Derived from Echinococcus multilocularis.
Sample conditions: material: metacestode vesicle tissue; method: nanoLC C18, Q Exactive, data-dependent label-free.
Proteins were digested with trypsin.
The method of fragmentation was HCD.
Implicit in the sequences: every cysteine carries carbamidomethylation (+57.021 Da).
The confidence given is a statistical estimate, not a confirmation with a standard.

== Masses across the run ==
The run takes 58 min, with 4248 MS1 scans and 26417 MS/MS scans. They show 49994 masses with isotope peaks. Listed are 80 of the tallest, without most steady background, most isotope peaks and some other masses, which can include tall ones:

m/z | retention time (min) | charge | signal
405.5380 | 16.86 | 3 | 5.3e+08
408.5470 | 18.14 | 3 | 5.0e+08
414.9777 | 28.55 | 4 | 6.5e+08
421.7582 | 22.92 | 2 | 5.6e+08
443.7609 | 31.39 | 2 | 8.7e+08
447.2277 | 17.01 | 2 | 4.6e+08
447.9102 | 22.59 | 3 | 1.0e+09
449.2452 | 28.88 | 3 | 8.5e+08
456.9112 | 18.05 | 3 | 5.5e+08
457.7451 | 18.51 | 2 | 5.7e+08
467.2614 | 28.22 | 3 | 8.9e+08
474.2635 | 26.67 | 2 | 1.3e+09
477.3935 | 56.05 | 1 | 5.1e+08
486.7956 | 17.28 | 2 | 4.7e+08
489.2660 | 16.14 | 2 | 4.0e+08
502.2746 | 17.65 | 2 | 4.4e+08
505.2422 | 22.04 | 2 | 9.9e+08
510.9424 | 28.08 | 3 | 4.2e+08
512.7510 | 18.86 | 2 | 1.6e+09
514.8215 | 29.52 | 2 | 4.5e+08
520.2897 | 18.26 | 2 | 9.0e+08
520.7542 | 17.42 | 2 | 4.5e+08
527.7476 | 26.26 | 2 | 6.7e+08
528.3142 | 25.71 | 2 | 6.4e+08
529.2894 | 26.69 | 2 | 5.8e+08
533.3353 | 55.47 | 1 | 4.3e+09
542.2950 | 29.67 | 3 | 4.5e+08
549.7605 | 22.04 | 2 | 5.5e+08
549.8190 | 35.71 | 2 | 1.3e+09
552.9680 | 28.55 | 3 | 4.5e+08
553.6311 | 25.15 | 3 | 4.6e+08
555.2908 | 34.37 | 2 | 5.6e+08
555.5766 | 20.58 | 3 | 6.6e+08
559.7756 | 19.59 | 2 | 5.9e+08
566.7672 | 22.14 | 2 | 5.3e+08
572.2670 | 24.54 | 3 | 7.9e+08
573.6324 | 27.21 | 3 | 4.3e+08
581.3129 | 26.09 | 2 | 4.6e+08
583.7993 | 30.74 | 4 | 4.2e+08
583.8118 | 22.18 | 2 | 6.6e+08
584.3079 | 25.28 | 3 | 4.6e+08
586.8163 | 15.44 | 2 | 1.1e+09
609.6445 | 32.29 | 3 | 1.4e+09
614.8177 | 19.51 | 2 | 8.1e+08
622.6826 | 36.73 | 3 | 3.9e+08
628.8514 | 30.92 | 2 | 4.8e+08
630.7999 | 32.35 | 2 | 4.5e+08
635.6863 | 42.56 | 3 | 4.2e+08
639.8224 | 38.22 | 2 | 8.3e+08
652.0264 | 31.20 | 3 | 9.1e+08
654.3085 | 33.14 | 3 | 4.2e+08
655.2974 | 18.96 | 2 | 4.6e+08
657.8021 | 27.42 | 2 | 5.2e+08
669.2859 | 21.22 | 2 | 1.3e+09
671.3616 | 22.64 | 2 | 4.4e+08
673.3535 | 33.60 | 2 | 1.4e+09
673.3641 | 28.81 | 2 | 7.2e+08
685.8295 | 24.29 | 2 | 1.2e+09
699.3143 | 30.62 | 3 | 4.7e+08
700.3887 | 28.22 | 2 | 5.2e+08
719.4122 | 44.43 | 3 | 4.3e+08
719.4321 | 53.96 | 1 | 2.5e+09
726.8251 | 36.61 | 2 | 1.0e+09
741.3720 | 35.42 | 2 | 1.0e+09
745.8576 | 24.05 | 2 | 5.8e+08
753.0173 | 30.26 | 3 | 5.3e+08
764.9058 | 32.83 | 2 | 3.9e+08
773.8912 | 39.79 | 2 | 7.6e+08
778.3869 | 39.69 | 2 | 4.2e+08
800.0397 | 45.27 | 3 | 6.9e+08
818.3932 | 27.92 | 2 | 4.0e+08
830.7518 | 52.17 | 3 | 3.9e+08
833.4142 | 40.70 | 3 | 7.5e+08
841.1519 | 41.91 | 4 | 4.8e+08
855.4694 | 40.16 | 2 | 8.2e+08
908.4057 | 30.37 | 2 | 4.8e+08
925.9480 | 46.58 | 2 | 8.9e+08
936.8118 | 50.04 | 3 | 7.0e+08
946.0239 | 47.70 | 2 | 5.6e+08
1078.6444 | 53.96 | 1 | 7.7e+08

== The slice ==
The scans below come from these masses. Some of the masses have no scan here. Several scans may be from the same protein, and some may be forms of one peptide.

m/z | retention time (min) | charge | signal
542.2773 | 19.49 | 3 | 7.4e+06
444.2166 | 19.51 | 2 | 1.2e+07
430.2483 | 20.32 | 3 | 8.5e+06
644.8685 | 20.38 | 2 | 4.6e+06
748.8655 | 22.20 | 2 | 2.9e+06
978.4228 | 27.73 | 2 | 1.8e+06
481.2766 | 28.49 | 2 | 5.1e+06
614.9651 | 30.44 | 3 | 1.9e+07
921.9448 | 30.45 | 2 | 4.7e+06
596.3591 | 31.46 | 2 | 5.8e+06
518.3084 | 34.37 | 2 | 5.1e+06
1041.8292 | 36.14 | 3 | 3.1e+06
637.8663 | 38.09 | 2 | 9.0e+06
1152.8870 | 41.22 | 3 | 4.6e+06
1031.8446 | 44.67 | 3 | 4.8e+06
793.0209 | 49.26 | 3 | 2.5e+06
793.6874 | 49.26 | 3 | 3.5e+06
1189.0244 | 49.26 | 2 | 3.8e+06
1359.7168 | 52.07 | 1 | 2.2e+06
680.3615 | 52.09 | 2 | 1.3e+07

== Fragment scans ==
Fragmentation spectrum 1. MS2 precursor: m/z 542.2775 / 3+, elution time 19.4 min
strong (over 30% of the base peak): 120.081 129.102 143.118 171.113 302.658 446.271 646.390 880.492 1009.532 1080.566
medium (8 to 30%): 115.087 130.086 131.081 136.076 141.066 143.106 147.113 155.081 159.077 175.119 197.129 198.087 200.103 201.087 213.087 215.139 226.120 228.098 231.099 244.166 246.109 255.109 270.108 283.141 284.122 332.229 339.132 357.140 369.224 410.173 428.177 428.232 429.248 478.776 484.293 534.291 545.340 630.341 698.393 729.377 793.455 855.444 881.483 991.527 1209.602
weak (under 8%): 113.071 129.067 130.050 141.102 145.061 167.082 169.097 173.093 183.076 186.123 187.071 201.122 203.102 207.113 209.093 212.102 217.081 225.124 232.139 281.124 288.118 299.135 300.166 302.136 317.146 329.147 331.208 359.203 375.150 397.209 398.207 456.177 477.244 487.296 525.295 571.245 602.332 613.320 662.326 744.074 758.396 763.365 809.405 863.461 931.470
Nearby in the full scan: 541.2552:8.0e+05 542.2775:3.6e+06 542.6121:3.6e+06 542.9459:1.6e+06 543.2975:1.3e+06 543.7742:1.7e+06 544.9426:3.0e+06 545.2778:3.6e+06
Candidates, best first:
  VASGTEAESFTVNGKK (confidence 0.99)
Source protein: Profilin (EmuJ_000122100, A0A087VYZ7)
Interpreted peaks:
- a2, 143.118
- y8, 880.492
- b2, 171.113
- y1-H2O, 129.102
- y6, 646.390
- immonium F, 120.081
- y10, 1080.566
- y4, 446.271
- y9, 1009.532
- y5, 545.340
- y7, 793.455
- int(SGT-H2O), 228.098
- y1, 147.113
- int(SGT), 246.109
- y1-NH3, 130.086
- y3, 332.229
- int(GTE-H2O), 270.108
- y4-NH3, 429.248
- y11, 1209.602
- y9-H2O, 991.527
- int(TEA-H2O), 284.122
- int(NGK), 300.166
- int(TEA), 302.136
- y8-NH3, 863.461
- int(ASGT), 317.146
- int(SGTE), 375.150
- int(GTE), 288.118
- b5-H2O, 398.207

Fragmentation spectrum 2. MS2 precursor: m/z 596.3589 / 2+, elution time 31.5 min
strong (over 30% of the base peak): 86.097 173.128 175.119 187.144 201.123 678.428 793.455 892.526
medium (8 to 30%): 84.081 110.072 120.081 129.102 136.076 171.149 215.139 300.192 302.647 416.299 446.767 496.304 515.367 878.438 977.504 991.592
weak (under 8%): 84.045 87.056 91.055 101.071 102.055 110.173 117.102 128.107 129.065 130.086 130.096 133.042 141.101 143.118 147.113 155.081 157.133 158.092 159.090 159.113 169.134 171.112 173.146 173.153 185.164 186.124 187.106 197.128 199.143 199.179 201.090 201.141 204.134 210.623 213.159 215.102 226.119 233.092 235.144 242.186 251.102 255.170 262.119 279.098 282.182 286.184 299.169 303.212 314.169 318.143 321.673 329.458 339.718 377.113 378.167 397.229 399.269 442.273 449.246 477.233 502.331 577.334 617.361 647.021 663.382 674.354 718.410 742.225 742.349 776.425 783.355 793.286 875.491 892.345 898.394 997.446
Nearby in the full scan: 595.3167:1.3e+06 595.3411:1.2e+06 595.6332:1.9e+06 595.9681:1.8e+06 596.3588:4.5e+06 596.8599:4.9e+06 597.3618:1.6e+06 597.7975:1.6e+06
Candidates, best first:
  SLVVDYVLKR (confidence 0.99)
Source protein: Anoctamin (EmuJ_000175600, A0A087W085)
Interpreted peaks:
- a2, 173.128
- b2, 201.123
- y7, 892.526
- y6, 793.455
- immonium L/I, 86.097
- y5, 678.428
- y1, 175.119
- b3, 300.192
- y8, 991.592
- immonium Y, 136.076
- int(VV-CO), 171.149
- y3, 416.299
- y4, 515.367
- y8^2, 496.304
- immonium K-NH3, 84.081
- y7^2, 446.767
- int(DY), 279.098
- int(VV), 199.143
- int(LV-CO), 185.164
- int(VVD), 314.169
- int(LV), 213.159
- int(VDY), 378.167
- int(DY-CO), 251.102
- y2, 303.212
- b7, 776.425
- y5^2, 339.718
- y6^2, 397.229
- y7-NH3, 875.491
- y2-NH3, 286.184
- y3-NH3, 399.269
- int(VVDY), 477.233
- int(LK), 242.186
- b3-H2O, 282.182
- y1-NH3, 158.092
- int(VD), 215.102
- int(VD-CO), 187.106

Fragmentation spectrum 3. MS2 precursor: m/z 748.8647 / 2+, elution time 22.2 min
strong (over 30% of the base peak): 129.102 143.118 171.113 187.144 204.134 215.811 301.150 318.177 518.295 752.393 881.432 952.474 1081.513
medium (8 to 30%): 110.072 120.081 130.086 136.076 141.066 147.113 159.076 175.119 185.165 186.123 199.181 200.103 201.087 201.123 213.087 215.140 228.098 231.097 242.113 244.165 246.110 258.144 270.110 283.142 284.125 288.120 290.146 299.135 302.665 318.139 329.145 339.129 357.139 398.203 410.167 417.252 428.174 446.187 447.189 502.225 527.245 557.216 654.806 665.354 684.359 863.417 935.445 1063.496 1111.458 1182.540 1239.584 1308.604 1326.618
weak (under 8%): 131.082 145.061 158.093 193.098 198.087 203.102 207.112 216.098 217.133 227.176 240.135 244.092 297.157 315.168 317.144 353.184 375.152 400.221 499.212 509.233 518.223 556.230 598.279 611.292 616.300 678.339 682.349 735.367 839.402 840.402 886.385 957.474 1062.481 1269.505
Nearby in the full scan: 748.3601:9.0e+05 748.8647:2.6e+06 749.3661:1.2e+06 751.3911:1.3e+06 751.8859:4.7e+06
Relative to scan 1, this peptide measures about 128.10 Da lighter. Shared peaks include that scan's b2 and y1. Shifted by that mass: scan 1's y3 to 204.134 (y2 here), y4 to 318.177 (y3 here), y6 to 518.295 (y5 here), y7 to 665.354 (y6 here), y8 to 752.393 (y7 here).
Candidates, best first:
  VASGTEAESFTVNGK (confidence 0.99)
Source protein: Profilin (EmuJ_000122100, A0A087VYZ7)
Interpreted peaks:
- b2, 171.113
- y3, 318.177
- a2, 143.118
- y9, 952.474
- y7, 752.393
- y8, 881.432
- y5, 518.295
- y1-H2O, 129.102
- y2, 204.134
- y10, 1081.513
- y3-NH3, 301.150
- int(SGT-H2O), 228.098
- y13, 1326.618
- y6, 665.354
- y1, 147.113
- int(AS), 159.076
- int(SGT), 246.110
- immonium F, 120.081
- b3, 258.144
- y1-NH3, 130.086
- y12, 1239.584
- int(TE), 231.097
- b6-H2O, 527.245
- y9-NH3, 935.445
- int(TE-H2O), 213.087
- y13-H2O^2, 654.806
- y8-H2O, 863.417
- int(EA), 201.087
- b5-H2O, 398.203
- int(GTE), 288.120
- y13-H2O, 1308.604
- int(GTE-H2O), 270.110
- y2-H2O, 186.123
- int(TV), 201.123
- y10-H2O, 1063.496
- int(AS-H2O), 141.066
- int(TE-CO), 203.102
- b4-H2O, 297.157
- b4, 315.168
- int(ASG-H2O), 198.087
- b7, 616.300
- y4-NH3, 400.221
- int(AS-CO), 131.082
- int(SGTE), 375.152
- y12-H2O^2, 611.292
- b7-H2O, 598.279
- int(ASGT), 317.144
- b11-H2O, 1062.481
- int(ASG), 216.098
- y7-NH3, 735.367
- b3-H2O, 240.135
- int(SG), 145.061

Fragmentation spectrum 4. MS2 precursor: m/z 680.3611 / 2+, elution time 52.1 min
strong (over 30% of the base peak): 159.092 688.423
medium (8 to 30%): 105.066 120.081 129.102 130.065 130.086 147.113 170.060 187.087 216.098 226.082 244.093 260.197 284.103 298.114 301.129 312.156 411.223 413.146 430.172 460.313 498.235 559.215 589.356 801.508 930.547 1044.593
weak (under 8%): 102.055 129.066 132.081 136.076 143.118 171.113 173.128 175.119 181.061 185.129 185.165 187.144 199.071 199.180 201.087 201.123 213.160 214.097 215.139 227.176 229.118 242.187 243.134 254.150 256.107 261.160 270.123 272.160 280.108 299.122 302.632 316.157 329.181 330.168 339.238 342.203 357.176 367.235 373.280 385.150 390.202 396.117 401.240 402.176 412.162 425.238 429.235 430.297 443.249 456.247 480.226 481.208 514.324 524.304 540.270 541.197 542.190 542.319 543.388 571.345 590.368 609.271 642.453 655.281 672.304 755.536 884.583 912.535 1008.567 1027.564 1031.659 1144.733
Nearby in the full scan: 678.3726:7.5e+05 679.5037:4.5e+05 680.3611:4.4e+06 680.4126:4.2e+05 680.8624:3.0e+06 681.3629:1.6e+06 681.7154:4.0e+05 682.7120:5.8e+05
Candidates, best first:
  [Acetyl]-SWNEIVESILK (confidence 0.99)
Source protein: Profilin (EmuJ_000122100, A0A087VYZ7)
Interpreted peaks:
- immonium W, 159.092
- y6, 688.423
- int(NE-CO), 216.098
- y2, 260.197
- int(WN), 301.129
- y7, 801.508
- b4, 559.215
- y1, 147.113
- y4, 460.313
- b3, 430.172
- int(NE), 244.093
- y5, 589.356
- y1-H2O, 129.102
- b3-NH3, 413.146
- y8, 930.547
- y1-NH3, 130.086
- int(NE-H2O), 226.082
- y9, 1044.593
- int(ESI-H2O), 312.156
- int(IVES), 429.235
- y3, 373.280
- int(SI), 201.123
- int(NEI), 357.176
- y9-NH3, 1027.564
- int(VE), 229.118
- int(EI-CO), 215.139
- int(ESI), 330.168
- int(IV), 213.160
- y5-H2O, 571.345
- a1, 102.055
- int(SI-CO), 173.128
- b3-H2O, 412.162
- b5, 672.304
- int(EIV), 342.203
- int(IV-CO), 185.165
- y2-H2O, 242.187
- y8-H2O, 912.535
- b4-NH3, 542.190
- int(IL-CO), 199.180
- int(ESIL), 443.249
- int(EI), 243.134
- int(NEIV), 456.247
- int(IL), 227.176
- a3, 402.176

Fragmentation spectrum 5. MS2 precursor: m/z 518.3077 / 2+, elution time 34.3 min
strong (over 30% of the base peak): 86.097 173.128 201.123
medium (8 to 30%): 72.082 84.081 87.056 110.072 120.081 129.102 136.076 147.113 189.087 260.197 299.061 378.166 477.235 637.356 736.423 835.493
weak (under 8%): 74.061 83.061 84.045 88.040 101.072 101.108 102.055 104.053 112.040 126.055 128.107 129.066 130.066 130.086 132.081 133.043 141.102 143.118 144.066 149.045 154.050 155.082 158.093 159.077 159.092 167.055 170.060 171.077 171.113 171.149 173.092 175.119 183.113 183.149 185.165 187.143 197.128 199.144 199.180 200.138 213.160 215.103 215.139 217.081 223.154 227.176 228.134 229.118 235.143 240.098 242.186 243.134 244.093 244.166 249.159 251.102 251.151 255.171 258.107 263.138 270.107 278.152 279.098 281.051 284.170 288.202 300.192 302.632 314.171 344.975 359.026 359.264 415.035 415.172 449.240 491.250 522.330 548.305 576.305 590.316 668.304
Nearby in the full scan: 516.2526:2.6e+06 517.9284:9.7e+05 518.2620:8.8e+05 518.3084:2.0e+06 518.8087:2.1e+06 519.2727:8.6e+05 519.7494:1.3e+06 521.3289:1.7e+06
Against scan 2, this peptide measures about 156.10 Da lighter. The peaks in common include that scan's b2 and b3. Shifted by that mass: scan 2's y2 to 147.113 (y1 here), y3 to 260.197 (y2 here), y4 to 359.264 (y3 here), y5 to 522.330 (y4 here), y6 to 637.356 (y5 here).
Candidates, best first:
  SLVVDYVLK (confidence 0.99)
Source protein: Anoctamin (EmuJ_000175600, A0A087W085)
Interpreted peaks:
- a2, 173.128
- immonium L/I, 86.097
- b2, 201.123
- immonium V, 72.082
- immonium Y, 136.076
- y1-H2O, 129.102
- int(VDY), 378.166
- y1, 147.113
- immonium K-NH3, 84.081
- y2, 260.197
- int(VVDY), 477.235
- y6, 736.423
- y7, 835.493
- y5, 637.356
- int(VVD), 314.171
- y1-NH3, 130.086
- int(VV-CO), 171.149
- y4, 522.330
- int(DY), 279.098
- int(LV-CO), 185.165
- y3, 359.264
- b3, 300.192
- int(LV), 213.160
- int(VV), 199.144
- int(YV), 263.138
- int(DYVL), 491.250
- int(DY-CO), 251.102
- int(YV-CO), 235.143
- b2-H2O, 183.113
- y2-H2O, 242.186
- int(VD), 215.103
- immonium K, 101.108
- immonium D, 88.040

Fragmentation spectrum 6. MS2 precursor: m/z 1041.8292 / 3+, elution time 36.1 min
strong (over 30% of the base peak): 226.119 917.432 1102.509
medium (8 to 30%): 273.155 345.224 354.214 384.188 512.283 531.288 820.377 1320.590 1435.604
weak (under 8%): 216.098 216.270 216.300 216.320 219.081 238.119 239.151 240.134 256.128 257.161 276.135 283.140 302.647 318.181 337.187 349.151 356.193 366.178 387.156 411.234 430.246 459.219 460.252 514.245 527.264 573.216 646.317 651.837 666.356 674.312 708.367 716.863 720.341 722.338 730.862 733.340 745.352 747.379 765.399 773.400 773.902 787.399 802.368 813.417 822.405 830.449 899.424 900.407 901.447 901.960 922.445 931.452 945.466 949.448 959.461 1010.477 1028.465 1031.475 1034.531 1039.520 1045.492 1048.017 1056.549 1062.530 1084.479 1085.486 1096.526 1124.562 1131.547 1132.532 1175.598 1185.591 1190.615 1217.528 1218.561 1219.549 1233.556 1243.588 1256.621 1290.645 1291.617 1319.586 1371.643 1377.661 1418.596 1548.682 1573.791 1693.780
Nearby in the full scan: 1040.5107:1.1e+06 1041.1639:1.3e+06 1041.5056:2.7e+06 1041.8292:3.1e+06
Candidates, best first:
  TGPQKPGFKDEAGFLLDSMGQPSSDADAVR selected as M+2 (confidence 0.90)
Source protein: Anoctamin (EmuJ_000175600, A0A087W085)
Interpreted peaks:
- y9, 917.432
- y11, 1102.509
- int(PQ), 226.119
- y3, 345.224
- y5, 531.288
- int(PQK), 354.214
- b4, 384.188
- y13, 1320.590
- y8, 820.377
- y14, 1435.604
- b5, 512.283
- y12, 1233.556
- int(GPQ), 283.140
- y10-NH3, 1028.465
- y7, 733.340
- b15^2, 787.399
- y15, 1548.682
- y10, 1045.492
- y6, 646.317
- y8-H2O, 802.368
- b17^2, 901.447
- y9^2, 459.219
- y9-H2O, 899.424
- y11-NH3, 1085.486
- b14^2, 730.862
- y4, 460.252
- y10-H2O^2, 514.245
- b8, 813.417
- y9-NH3, 900.407
- b3, 256.128
- int(GFL), 318.181
- a4, 356.193
- int(GPQK), 411.234
- b15, 1573.791
- b4-H2O, 366.178
- b3-H2O, 238.119
- y2-NH3, 257.161
- int(AGF), 276.135
- b11, 1185.591
- b12, 1256.621
- b10, 1056.549
- y14-NH3, 1418.596
- int(PSSDAD), 573.216
- int(PGFKDE), 674.312
- int(SM), 219.081
- int(KPGF), 430.246
- b14-NH3^2, 722.338
- b10-NH3, 1039.520
- b7, 666.356

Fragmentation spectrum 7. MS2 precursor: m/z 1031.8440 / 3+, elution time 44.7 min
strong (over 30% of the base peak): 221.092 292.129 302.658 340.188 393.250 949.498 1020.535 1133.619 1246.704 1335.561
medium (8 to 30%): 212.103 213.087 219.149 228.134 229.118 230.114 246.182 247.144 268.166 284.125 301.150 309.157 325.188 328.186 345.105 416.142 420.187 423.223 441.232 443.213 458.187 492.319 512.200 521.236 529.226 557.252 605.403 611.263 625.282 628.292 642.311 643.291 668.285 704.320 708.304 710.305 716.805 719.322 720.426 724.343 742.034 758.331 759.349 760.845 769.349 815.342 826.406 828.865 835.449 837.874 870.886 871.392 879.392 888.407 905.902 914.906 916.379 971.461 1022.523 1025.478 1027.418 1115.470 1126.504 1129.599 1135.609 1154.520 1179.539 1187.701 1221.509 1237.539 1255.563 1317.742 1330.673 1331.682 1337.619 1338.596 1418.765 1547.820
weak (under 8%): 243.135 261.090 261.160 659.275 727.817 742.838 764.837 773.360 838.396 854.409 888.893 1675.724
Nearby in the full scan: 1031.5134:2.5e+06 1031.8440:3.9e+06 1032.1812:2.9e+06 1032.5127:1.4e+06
Candidates, best first:
  GYAQTGDQEDRNPLETAILANDDLVFVK selected as M+1 (confidence 0.99)
Source protein: Anoctamin (EmuJ_000175600, A0A087W085)
Interpreted peaks:
- y10, 1133.619
- y9, 1020.535
- y3, 393.250
- y8, 949.498
- y11, 1246.704
- b2, 221.092
- b12, 1335.561
- b3, 292.129
- int(PLE), 340.188
- y4, 492.319
- y2, 246.182
- y5, 605.403
- y6, 720.426
- b13^2, 716.805
- int(NDDL), 458.187
- y7, 835.449
- b16^2, 888.407
- int(VF-CO), 219.149
- b17-H2O^2, 914.906
- b15^2, 837.874
- int(NP), 212.103
- y13, 1418.765
- b11, 1221.509
- b16-H2O^2, 879.392
- int(VF), 247.144
- b11^2, 611.263
- y12, 1317.742
- int(DDLV), 443.213
- int(NDD), 345.105
- int(ANDD), 416.142
- int(QT), 230.114
- b15-H2O^2, 828.865
- y14, 1547.820
- b13-NH3^2, 708.304
- b12^2, 668.285
- b5, 521.236
- b18-H2O^2, 971.461
- int(DL), 229.118
- int(PLET), 441.232
- int(AQT), 301.150
- int(DLV), 328.186
- int(NPL), 325.188
- b4, 420.187
- b14-NH3^2, 764.837
- b12-H2O^2, 659.275
- b14^2, 773.360
- int(LE), 243.135

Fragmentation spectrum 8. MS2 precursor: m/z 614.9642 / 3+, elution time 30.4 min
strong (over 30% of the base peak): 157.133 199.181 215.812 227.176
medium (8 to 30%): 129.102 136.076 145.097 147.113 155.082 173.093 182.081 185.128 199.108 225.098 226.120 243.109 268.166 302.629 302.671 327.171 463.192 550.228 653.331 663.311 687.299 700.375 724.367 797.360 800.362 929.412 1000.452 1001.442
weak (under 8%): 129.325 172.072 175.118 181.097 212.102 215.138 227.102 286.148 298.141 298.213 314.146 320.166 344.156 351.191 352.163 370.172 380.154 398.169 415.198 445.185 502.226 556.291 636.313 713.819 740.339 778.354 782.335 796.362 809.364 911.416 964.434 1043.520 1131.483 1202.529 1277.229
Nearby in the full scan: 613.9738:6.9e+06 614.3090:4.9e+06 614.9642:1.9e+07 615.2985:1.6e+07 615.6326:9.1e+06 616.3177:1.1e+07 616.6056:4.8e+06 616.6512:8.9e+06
Candidates, best first:
  LLATAGNAMAEHLSHSGY (confidence 0.99)
Source protein: Profilin (EmuJ_000122100, A0A087VYZ7)
Interpreted peaks:
- a2, 199.181
- b2, 227.176
- y7, 800.362
- y9, 1000.452
- y4, 463.192
- int(AGN), 243.109
- y5, 550.228
- immonium Y, 136.076
- y1, 182.081
- y13^2, 687.299
- y8, 929.412
- y6, 663.311
- y10, 1131.483
- b3, 298.213
- int(AGNA), 314.146
- int(TAGN), 344.156
- y4-H2O, 445.185
- y11, 1202.529
- y14-H2O^2, 713.819
- b11, 1043.520

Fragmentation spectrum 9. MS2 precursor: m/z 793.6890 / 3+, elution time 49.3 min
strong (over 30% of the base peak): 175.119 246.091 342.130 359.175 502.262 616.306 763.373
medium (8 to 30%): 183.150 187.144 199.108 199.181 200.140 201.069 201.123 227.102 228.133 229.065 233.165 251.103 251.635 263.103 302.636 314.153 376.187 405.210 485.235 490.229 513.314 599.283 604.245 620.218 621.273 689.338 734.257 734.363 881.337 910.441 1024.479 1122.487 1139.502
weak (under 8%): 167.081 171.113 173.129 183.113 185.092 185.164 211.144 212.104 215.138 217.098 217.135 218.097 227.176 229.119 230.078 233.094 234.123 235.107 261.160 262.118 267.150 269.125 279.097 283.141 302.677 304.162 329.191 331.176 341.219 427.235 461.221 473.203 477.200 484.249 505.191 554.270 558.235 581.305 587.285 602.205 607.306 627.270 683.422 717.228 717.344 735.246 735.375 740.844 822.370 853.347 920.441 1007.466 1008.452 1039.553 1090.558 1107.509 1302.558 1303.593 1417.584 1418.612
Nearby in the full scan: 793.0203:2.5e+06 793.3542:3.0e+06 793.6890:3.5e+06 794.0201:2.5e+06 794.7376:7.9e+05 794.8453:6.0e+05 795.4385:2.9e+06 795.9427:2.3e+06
Candidates, best first:
  MNLFDIPEDYDNFFNPTER selected as M+2 (confidence 0.99)
Source protein: Anoctamin (EmuJ_000175600, A0A087W085)
Interpreted peaks:
- y6, 763.373
- y4, 502.262
- b2, 246.091
- y5, 616.306
- y1, 175.119
- b3, 359.175
- int(PED), 342.130
- int(PEDYD), 620.218
- y7, 910.441
- int(PE), 227.102
- y8, 1024.479
- int(LFD), 376.187
- int(PT), 199.108
- int(NL), 228.133
- b5, 621.273
- y4-NH3, 485.235
- int(NLFD), 490.229
- int(LF-CO), 233.165
- int(DI-CO), 201.123
- y5-NH3, 599.283
- int(IP-CO), 183.150
- y4^2, 251.635
- int(DY-CO), 251.103
- y3, 405.210
- int(NL-CO), 200.140
- b2-NH3, 229.065
- y9-NH3, 1122.487
- b5-NH3, 604.245
- int(FD), 263.103
- int(DY), 279.097
- int(PEDY), 505.191
- int(LF), 261.160
- y2, 304.162
- int(IP), 211.144
- int(PT-CO), 171.113
- int(DI), 229.119
- int(NF-CO), 234.123
- int(DN), 230.078
- int(NF), 262.118
- a2, 218.097
- int(FD-CO), 235.107
- int(NP), 212.104
- y4-H2O, 484.249
- y8-NH3, 1007.466

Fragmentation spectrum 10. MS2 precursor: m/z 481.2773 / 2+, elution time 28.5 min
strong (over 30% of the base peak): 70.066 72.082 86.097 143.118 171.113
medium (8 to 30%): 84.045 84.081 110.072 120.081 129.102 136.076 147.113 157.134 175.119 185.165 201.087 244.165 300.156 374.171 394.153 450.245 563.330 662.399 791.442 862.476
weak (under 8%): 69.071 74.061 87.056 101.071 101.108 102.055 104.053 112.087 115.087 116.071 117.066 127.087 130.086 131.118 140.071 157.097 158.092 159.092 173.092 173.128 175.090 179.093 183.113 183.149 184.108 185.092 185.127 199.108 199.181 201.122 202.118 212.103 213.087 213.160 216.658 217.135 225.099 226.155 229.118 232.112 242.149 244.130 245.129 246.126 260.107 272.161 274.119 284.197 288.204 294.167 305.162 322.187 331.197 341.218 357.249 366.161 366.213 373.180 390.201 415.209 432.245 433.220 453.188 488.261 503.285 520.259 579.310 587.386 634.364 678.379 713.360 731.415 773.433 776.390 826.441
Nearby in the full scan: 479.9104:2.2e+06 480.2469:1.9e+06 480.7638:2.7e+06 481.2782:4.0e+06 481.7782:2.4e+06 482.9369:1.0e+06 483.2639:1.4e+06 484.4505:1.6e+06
Candidates, best first:
  VAEVLQFR (confidence 0.99)
Source protein: Anoctamin (EmuJ_000175600, A0A087W085)
Interpreted peaks:
- immonium V, 72.082
- immonium L/I, 86.097
- a2, 143.118
- b2, 171.113
- immonium F, 120.081
- y4, 563.330
- y6, 791.442
- y1, 175.119
- y5, 662.399
- b3, 300.156
- y7, 862.476
- y3, 450.245
- int(VL-CO), 185.165
- immonium E-H2O, 84.045
- int(AE), 201.087
- immonium E, 102.055
- immonium Q, 101.071
- y2, 322.187
- int(VL), 213.160
- int(EV-CO), 201.122
- y1-NH3, 158.092
- int(AE-CO), 173.092
- int(EV), 229.118
- y3-NH3, 433.220
- int(LQ), 242.149
- y2-NH3, 305.162
- y6-H2O, 773.433
- immonium R-NH3, 112.087
- int(VLQ), 341.218
- a3, 272.161

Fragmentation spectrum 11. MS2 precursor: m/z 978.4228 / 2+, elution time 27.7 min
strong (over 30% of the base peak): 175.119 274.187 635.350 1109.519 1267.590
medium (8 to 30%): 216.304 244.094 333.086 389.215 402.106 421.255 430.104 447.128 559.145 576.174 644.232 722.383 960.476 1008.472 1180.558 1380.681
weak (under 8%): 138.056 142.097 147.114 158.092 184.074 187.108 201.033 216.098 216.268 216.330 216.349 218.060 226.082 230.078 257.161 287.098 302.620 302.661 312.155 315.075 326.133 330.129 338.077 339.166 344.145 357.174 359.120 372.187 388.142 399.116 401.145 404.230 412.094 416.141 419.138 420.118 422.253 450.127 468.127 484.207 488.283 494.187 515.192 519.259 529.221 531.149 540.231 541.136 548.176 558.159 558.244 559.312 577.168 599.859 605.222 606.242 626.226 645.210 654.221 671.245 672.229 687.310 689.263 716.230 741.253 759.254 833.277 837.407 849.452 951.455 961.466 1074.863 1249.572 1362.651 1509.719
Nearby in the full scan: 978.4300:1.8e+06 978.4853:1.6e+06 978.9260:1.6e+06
Candidates, best first:
  CGDNELSATGNDYAVDVR (confidence 0.99)
Source protein: Profilin (EmuJ_000122100, A0A087VYZ7)
Interpreted peaks:
- y2, 274.187
- y12, 1267.590
- y10, 1109.519
- y1, 175.119
- y9, 1008.472
- y6, 722.383
- y11, 1180.558
- b5-NH3, 559.145
- b3, 333.086
- y13, 1380.681
- b5, 576.174
- y3, 389.215
- b4, 447.128
- b4-NH3, 430.104
- int(NE), 244.094
- y5, 559.312
- y8, 951.455
- b2, 218.060
- b5-H2O, 558.159
- y4, 488.283
- y2-NH3, 257.161
- b6, 689.263
- y12-H2O, 1249.572
- b6-NH3, 672.229
- int(GDNE), 416.141
- y13-H2O, 1362.651
- y7, 837.407
- y1-NH3, 158.092
- b6-H2O, 671.245
- int(NEL), 357.174
- int(DN), 230.078
- a5, 548.176
- y14, 1509.719
- b3-H2O, 315.075
- int(GDN), 287.098
- int(NEL-H2O), 339.166
- int(DNE), 359.120
- b7-NH3, 759.254
- int(NE-H2O), 226.082
- int(NE-CO), 216.098
- y3-NH3, 372.187

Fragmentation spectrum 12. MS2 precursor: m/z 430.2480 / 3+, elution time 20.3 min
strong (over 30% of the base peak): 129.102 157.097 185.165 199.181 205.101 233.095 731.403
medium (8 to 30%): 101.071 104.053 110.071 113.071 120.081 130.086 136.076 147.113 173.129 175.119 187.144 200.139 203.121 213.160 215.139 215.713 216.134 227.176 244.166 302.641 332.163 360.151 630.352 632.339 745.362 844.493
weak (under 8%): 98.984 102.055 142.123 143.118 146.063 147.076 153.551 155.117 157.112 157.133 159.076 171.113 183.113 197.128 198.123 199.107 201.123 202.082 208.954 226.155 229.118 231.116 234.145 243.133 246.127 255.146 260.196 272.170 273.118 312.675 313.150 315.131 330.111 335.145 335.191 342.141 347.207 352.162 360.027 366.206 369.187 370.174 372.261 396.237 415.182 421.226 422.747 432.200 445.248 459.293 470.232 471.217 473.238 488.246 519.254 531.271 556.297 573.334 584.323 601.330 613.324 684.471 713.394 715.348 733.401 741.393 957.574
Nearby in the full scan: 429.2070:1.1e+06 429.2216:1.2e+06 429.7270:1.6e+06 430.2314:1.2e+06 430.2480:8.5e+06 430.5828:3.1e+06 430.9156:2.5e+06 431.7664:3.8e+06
Candidates, best first:
  TMVIITGNSKPK (confidence 0.99)
Source protein: Profilin (EmuJ_000122100, A0A087VYZ7)
Interpreted peaks:
- a2, 205.101
- y1-H2O, 129.102
- y7, 731.403
- b2, 233.095
- y6, 630.352
- y2, 244.166
- y8, 844.493
- b3, 332.163
- immonium M, 104.053
- y1, 147.113
- int(TGNS), 360.151
- y1-NH3, 130.086
- y2-H2O, 226.155
- y4, 459.293
- int(TGN), 273.118
- b4, 445.248
- y5, 573.334
- y9, 957.574
- y7^2, 366.206
- y8^2, 422.747
- y7-H2O, 713.394
- y3, 372.261
- y6-NH3, 613.324

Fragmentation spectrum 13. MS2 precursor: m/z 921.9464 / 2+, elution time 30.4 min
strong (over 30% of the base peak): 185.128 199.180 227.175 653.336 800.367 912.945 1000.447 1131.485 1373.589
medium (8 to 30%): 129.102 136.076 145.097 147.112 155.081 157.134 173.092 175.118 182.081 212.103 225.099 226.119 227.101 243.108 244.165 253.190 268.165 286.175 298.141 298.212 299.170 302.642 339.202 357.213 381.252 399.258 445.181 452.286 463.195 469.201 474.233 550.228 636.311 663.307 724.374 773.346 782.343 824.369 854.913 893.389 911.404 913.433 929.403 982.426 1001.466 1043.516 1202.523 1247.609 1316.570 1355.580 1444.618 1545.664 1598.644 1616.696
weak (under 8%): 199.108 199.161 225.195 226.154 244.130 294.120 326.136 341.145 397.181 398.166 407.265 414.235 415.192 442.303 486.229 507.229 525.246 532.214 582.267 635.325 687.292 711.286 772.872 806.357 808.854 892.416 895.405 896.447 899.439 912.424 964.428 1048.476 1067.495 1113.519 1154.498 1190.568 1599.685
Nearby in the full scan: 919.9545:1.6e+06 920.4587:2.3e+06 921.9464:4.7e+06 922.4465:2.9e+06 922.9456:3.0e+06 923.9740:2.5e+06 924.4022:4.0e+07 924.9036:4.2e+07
The same neutral mass as scan 8, at another charge and at about the same time. The peaks in common include that scan's y5, y6, y7, y8, y9, y10, y11 and y13^2.
Candidates, best first:
  LLATAGNAMAEHLSHSGY (confidence 0.99)
Source protein: Profilin (EmuJ_000122100, A0A087VYZ7)
Interpreted peaks:
- a2, 199.180
- b2, 227.175
- y9, 1000.447
- y7, 800.367
- y13, 1373.589
- y10, 1131.485
- p-H2O^2, 912.945
- int(LA), 185.128
- y5, 550.228
- int(SH), 225.099
- b3, 298.212
- int(LAT-H2O), 268.165
- y14, 1444.618
- y11, 1202.523
- int(LA-CO), 157.134
- int(ATA-H2O), 226.119
- y4, 463.195
- int(AT), 173.092
- y8, 929.403
- b4-H2O, 381.252
- y8-H2O, 911.404
- y12, 1316.570
- immonium Y, 136.076
- y6, 663.307
- b11, 1043.516
- y15, 1545.664
- int(AT-CO), 145.097
- int(LAT), 286.175
- y7-H2O, 782.343
- int(AGN), 243.108
- int(AT-H2O), 155.081
- y16, 1616.696
- p-NH3^2, 913.433
- y15^2, 773.346
- y1, 182.081
- b5-H2O, 452.286
- y4-H2O, 445.181
- y9-H2O, 982.426
- int(LATA), 357.213
- y13-H2O, 1355.580
- b4, 399.258
- y16^2, 808.854
- int(ATA), 244.130
- y13^2, 687.292
- y5-H2O, 532.214
- y3, 326.136
- y16-NH3, 1599.685

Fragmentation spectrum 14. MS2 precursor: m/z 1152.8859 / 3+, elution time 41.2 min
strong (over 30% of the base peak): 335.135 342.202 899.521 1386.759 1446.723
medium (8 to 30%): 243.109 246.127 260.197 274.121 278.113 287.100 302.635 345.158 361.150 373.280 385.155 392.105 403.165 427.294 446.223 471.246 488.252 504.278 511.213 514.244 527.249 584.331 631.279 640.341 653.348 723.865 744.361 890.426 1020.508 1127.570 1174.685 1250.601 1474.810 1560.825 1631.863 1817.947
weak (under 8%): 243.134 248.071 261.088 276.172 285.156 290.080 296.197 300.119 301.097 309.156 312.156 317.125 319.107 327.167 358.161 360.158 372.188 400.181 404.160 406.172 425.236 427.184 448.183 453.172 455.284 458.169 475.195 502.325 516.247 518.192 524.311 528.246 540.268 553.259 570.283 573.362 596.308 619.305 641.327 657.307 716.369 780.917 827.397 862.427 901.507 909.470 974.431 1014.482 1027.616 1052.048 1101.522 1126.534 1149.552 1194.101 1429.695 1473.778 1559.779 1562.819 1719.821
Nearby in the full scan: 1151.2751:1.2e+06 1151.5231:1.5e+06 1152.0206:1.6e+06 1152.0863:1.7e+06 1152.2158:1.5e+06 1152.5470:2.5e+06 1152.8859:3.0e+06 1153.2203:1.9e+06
Candidates, best first:
  YNGASCACLAGIDGNIWASSPDFKPTQAEILK selected as M+2 (confidence 0.90)
  YNGASCACLAGIDGN[Deamidated]IWASSPDFKPTQAEILK selected as M+1 (confidence 0.05)
Either deamidation, or the instrument picked a heavier isotope.
Source protein: Profilin (EmuJ_000122100, A0A087VYZ7)
Interpreted peaks (first sequence):
- y8, 899.521
- b3, 335.135
- y6-H2O^2, 342.202
- y12, 1386.759
- y14, 1560.825
- b2, 278.113
- y10, 1174.685
- y2, 260.197
- y15, 1631.863
- y16, 1817.947
- int(ACL), 345.158
- int(DGN), 287.100
- int(PTQAE), 527.249
- int(PDFK), 488.252
- int(CAC), 392.105
- y3, 373.280
- int(NGA), 243.109
- y13, 1473.778
- y9, 1027.616
- y16^2, 909.470
- y5, 573.362
- b2-NH3, 261.088
- int(IDGN), 400.181
- y22^2, 1194.101
- b4, 406.172
- y14^2, 780.917
- int(ASC-H2O), 301.097
- int(GNI), 285.156
- int(PDF), 360.158
- b3-H2O, 317.125
- b5-H2O, 475.195
- int(ASC), 319.107
- y4, 502.325
- int(PTQ), 327.167
- int(SPD), 300.119
- int(PTQ-H2O), 309.156

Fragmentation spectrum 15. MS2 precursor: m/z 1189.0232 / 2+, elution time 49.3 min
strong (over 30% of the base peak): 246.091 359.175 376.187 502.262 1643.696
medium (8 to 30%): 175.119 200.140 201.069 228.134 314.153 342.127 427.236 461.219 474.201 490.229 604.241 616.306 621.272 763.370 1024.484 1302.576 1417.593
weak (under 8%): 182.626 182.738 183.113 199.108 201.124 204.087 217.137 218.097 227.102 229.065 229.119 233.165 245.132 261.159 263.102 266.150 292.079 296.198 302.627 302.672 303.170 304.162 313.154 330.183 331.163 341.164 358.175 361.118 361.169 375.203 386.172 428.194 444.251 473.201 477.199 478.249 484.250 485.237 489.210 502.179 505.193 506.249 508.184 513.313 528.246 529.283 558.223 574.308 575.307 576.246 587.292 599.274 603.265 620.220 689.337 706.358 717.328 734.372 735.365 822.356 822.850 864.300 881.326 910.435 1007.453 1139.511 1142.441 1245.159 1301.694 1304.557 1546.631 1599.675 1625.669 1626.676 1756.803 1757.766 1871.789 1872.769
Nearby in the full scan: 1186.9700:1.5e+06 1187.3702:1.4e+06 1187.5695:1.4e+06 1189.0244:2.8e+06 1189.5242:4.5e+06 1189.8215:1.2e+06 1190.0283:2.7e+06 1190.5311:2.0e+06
Candidates, best first:
  MNLFDIPEDYDNFFNPTER (confidence 0.99)
Source protein: Anoctamin (EmuJ_000175600, A0A087W085)
Interpreted peaks:
- b2, 246.091
- y13, 1643.696
- b3, 359.175
- y4, 502.262
- int(LFD), 376.187
- y8, 1024.484
- b5, 621.272
- int(NLFD), 490.229
- y10, 1302.576
- y5, 616.306
- y1, 175.119
- int(NL), 228.134
- b5-NH3, 604.241
- y6, 763.370
- int(NL-CO), 200.140
- y11, 1417.593
- int(PED), 342.127
- b2-NH3, 229.065
- y9, 1139.511
- y7, 910.435
- int(NLF), 375.203
- int(PEDYD), 620.220
- int(FD), 263.102
- y4-NH3, 485.237
- int(LF), 261.159
- int(DI-CO), 201.124
- y13-NH3, 1626.676
- int(LF-CO), 233.165
- b4-NH3, 489.210
- y5-NH3, 599.274
- a2, 218.097
- a4, 478.249
- y13^2+i, 822.850
- y14, 1756.803
- b4, 506.249
- y12, 1546.631
- b6-NH3, 717.328
- int(PT), 199.108
- int(DI), 229.119
- y15, 1871.789
- int(PE), 227.102
- y8-NH3, 1007.453
- b5-H2O, 603.265
- y13-H2O, 1625.669
- int(PEDY), 505.193
- y13^2, 822.356
- y2, 304.162
- y4-H2O, 484.250
- b3-H2O, 341.164

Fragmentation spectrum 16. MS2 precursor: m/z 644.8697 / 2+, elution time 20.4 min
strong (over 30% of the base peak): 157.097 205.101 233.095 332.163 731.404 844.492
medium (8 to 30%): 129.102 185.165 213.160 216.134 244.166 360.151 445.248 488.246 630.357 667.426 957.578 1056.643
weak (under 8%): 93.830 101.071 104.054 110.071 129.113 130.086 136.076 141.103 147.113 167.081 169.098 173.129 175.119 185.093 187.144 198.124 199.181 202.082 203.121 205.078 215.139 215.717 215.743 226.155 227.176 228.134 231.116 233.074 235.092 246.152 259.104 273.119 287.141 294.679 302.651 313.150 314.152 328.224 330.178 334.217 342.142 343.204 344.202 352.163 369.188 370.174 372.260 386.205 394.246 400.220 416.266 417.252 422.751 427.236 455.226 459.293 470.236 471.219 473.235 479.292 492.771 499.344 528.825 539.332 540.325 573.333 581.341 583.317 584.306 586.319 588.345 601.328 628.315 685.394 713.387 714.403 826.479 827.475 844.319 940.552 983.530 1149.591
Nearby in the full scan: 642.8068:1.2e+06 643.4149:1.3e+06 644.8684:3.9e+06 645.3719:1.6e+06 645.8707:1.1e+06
The same neutral mass as scan 12, at another charge and at about the same time. Shared peaks include that scan's y3, y4, y5, y6, y7, y8, y8^2 and y9.
Candidates, best first:
  TMVIITGNSKPK (confidence 0.99)
Source protein: Profilin (EmuJ_000122100, A0A087VYZ7)
Interpreted peaks:
- b2, 233.095
- a2, 205.101
- b3, 332.163
- y8, 844.492
- y7, 731.404
- y9, 957.578
- y1-H2O, 129.102
- int(VI-CO), 185.165
- y6, 630.357
- y2, 244.166
- y10, 1056.643
- int(VI), 213.160
- b4, 445.248
- int(TGNS), 360.151
- int(SK), 216.134
- int(II-CO), 199.181
- y1, 147.113
- int(IT), 215.139
- y2-H2O, 226.155
- int(TGN), 273.119
- a4, 417.252
- y3, 372.260
- y1-NH3, 130.086
- b3-H2O, 314.152
- int(MV), 231.116
- int(ITGN), 386.205
- y4, 459.293
- immonium M, 104.054
- int(IT-CO), 187.144
- int(II), 227.176
- y5, 573.333
- int(MV-CO), 203.121
- int(SK-H2O), 198.124
- y8-H2O, 826.479
- y10^2, 528.825
- int(NSK), 330.178
- b4-H2O, 427.236
- int(GNS), 259.104
- int(MVI), 344.202
- y8^2, 422.751
- int(IIT), 328.224
- y9-NH3, 940.552
- b5-H2O, 540.325
- int(NS), 202.082
- y9^2, 479.292

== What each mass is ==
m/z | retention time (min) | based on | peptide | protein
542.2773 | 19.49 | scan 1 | VASGTEAESFTVNGKK | Profilin (A0A087VYZ7)
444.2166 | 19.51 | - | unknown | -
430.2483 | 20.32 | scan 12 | TMVIITGNSKPK | Profilin (A0A087VYZ7)
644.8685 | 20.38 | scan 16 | TMVIITGNSKPK | Profilin (A0A087VYZ7)
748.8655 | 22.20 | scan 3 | VASGTEAESFTVNGK | Profilin (A0A087VYZ7)
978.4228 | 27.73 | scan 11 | CGDNELSATGNDYAVDVR | Profilin (A0A087VYZ7)
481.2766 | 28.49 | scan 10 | VAEVLQFR | Anoctamin (A0A087W085)
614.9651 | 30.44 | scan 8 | LLATAGNAMAEHLSHSGY | Profilin (A0A087VYZ7)
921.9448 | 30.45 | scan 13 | LLATAGNAMAEHLSHSGY | Profilin (A0A087VYZ7)
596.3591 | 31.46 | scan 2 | SLVVDYVLKR | Anoctamin (A0A087W085)
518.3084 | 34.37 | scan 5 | SLVVDYVLK | Anoctamin (A0A087W085)
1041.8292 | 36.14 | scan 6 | TGPQKPGFKDEAGFLLDSMGQPSSDADAVR selected as M+2 | Anoctamin (A0A087W085)
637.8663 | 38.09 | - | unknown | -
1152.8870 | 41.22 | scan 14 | YNGASCACLAGIDGNIWASSPDFKPTQAEILK selected as M+2 | Profilin (A0A087VYZ7)
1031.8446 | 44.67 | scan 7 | GYAQTGDQEDRNPLETAILANDDLVFVK selected as M+1 | Anoctamin (A0A087W085)
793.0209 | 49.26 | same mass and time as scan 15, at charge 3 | MNLFDIPEDYDNFFNPTER | Anoctamin (A0A087W085)
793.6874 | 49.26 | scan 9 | MNLFDIPEDYDNFFNPTER selected as M+2 | Anoctamin (A0A087W085)
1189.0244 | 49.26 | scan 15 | MNLFDIPEDYDNFFNPTER | Anoctamin (A0A087W085)
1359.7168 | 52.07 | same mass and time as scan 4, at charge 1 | [Acetyl]-SWNEIVESILK | Profilin (A0A087VYZ7)
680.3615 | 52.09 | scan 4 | [Acetyl]-SWNEIVESILK | Profilin (A0A087VYZ7)

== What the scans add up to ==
- Scans 1, 3, 4, 8, 11, 12, 13, 14 and 16: 7 peptides of Profilin (EmuJ_000122100, A0A087VYZ7). These scans cover residues 2-44, 48-63, 69-86, 90-101 and 109-126 of its 126 residues.
- Scans 2, 5, 6, 7, 9, 10 and 15: 6 peptides of Anoctamin (EmuJ_000175600, A0A087W085). These scans cover residues 100-157, 168-175 and 221-249 of its 1030 residues.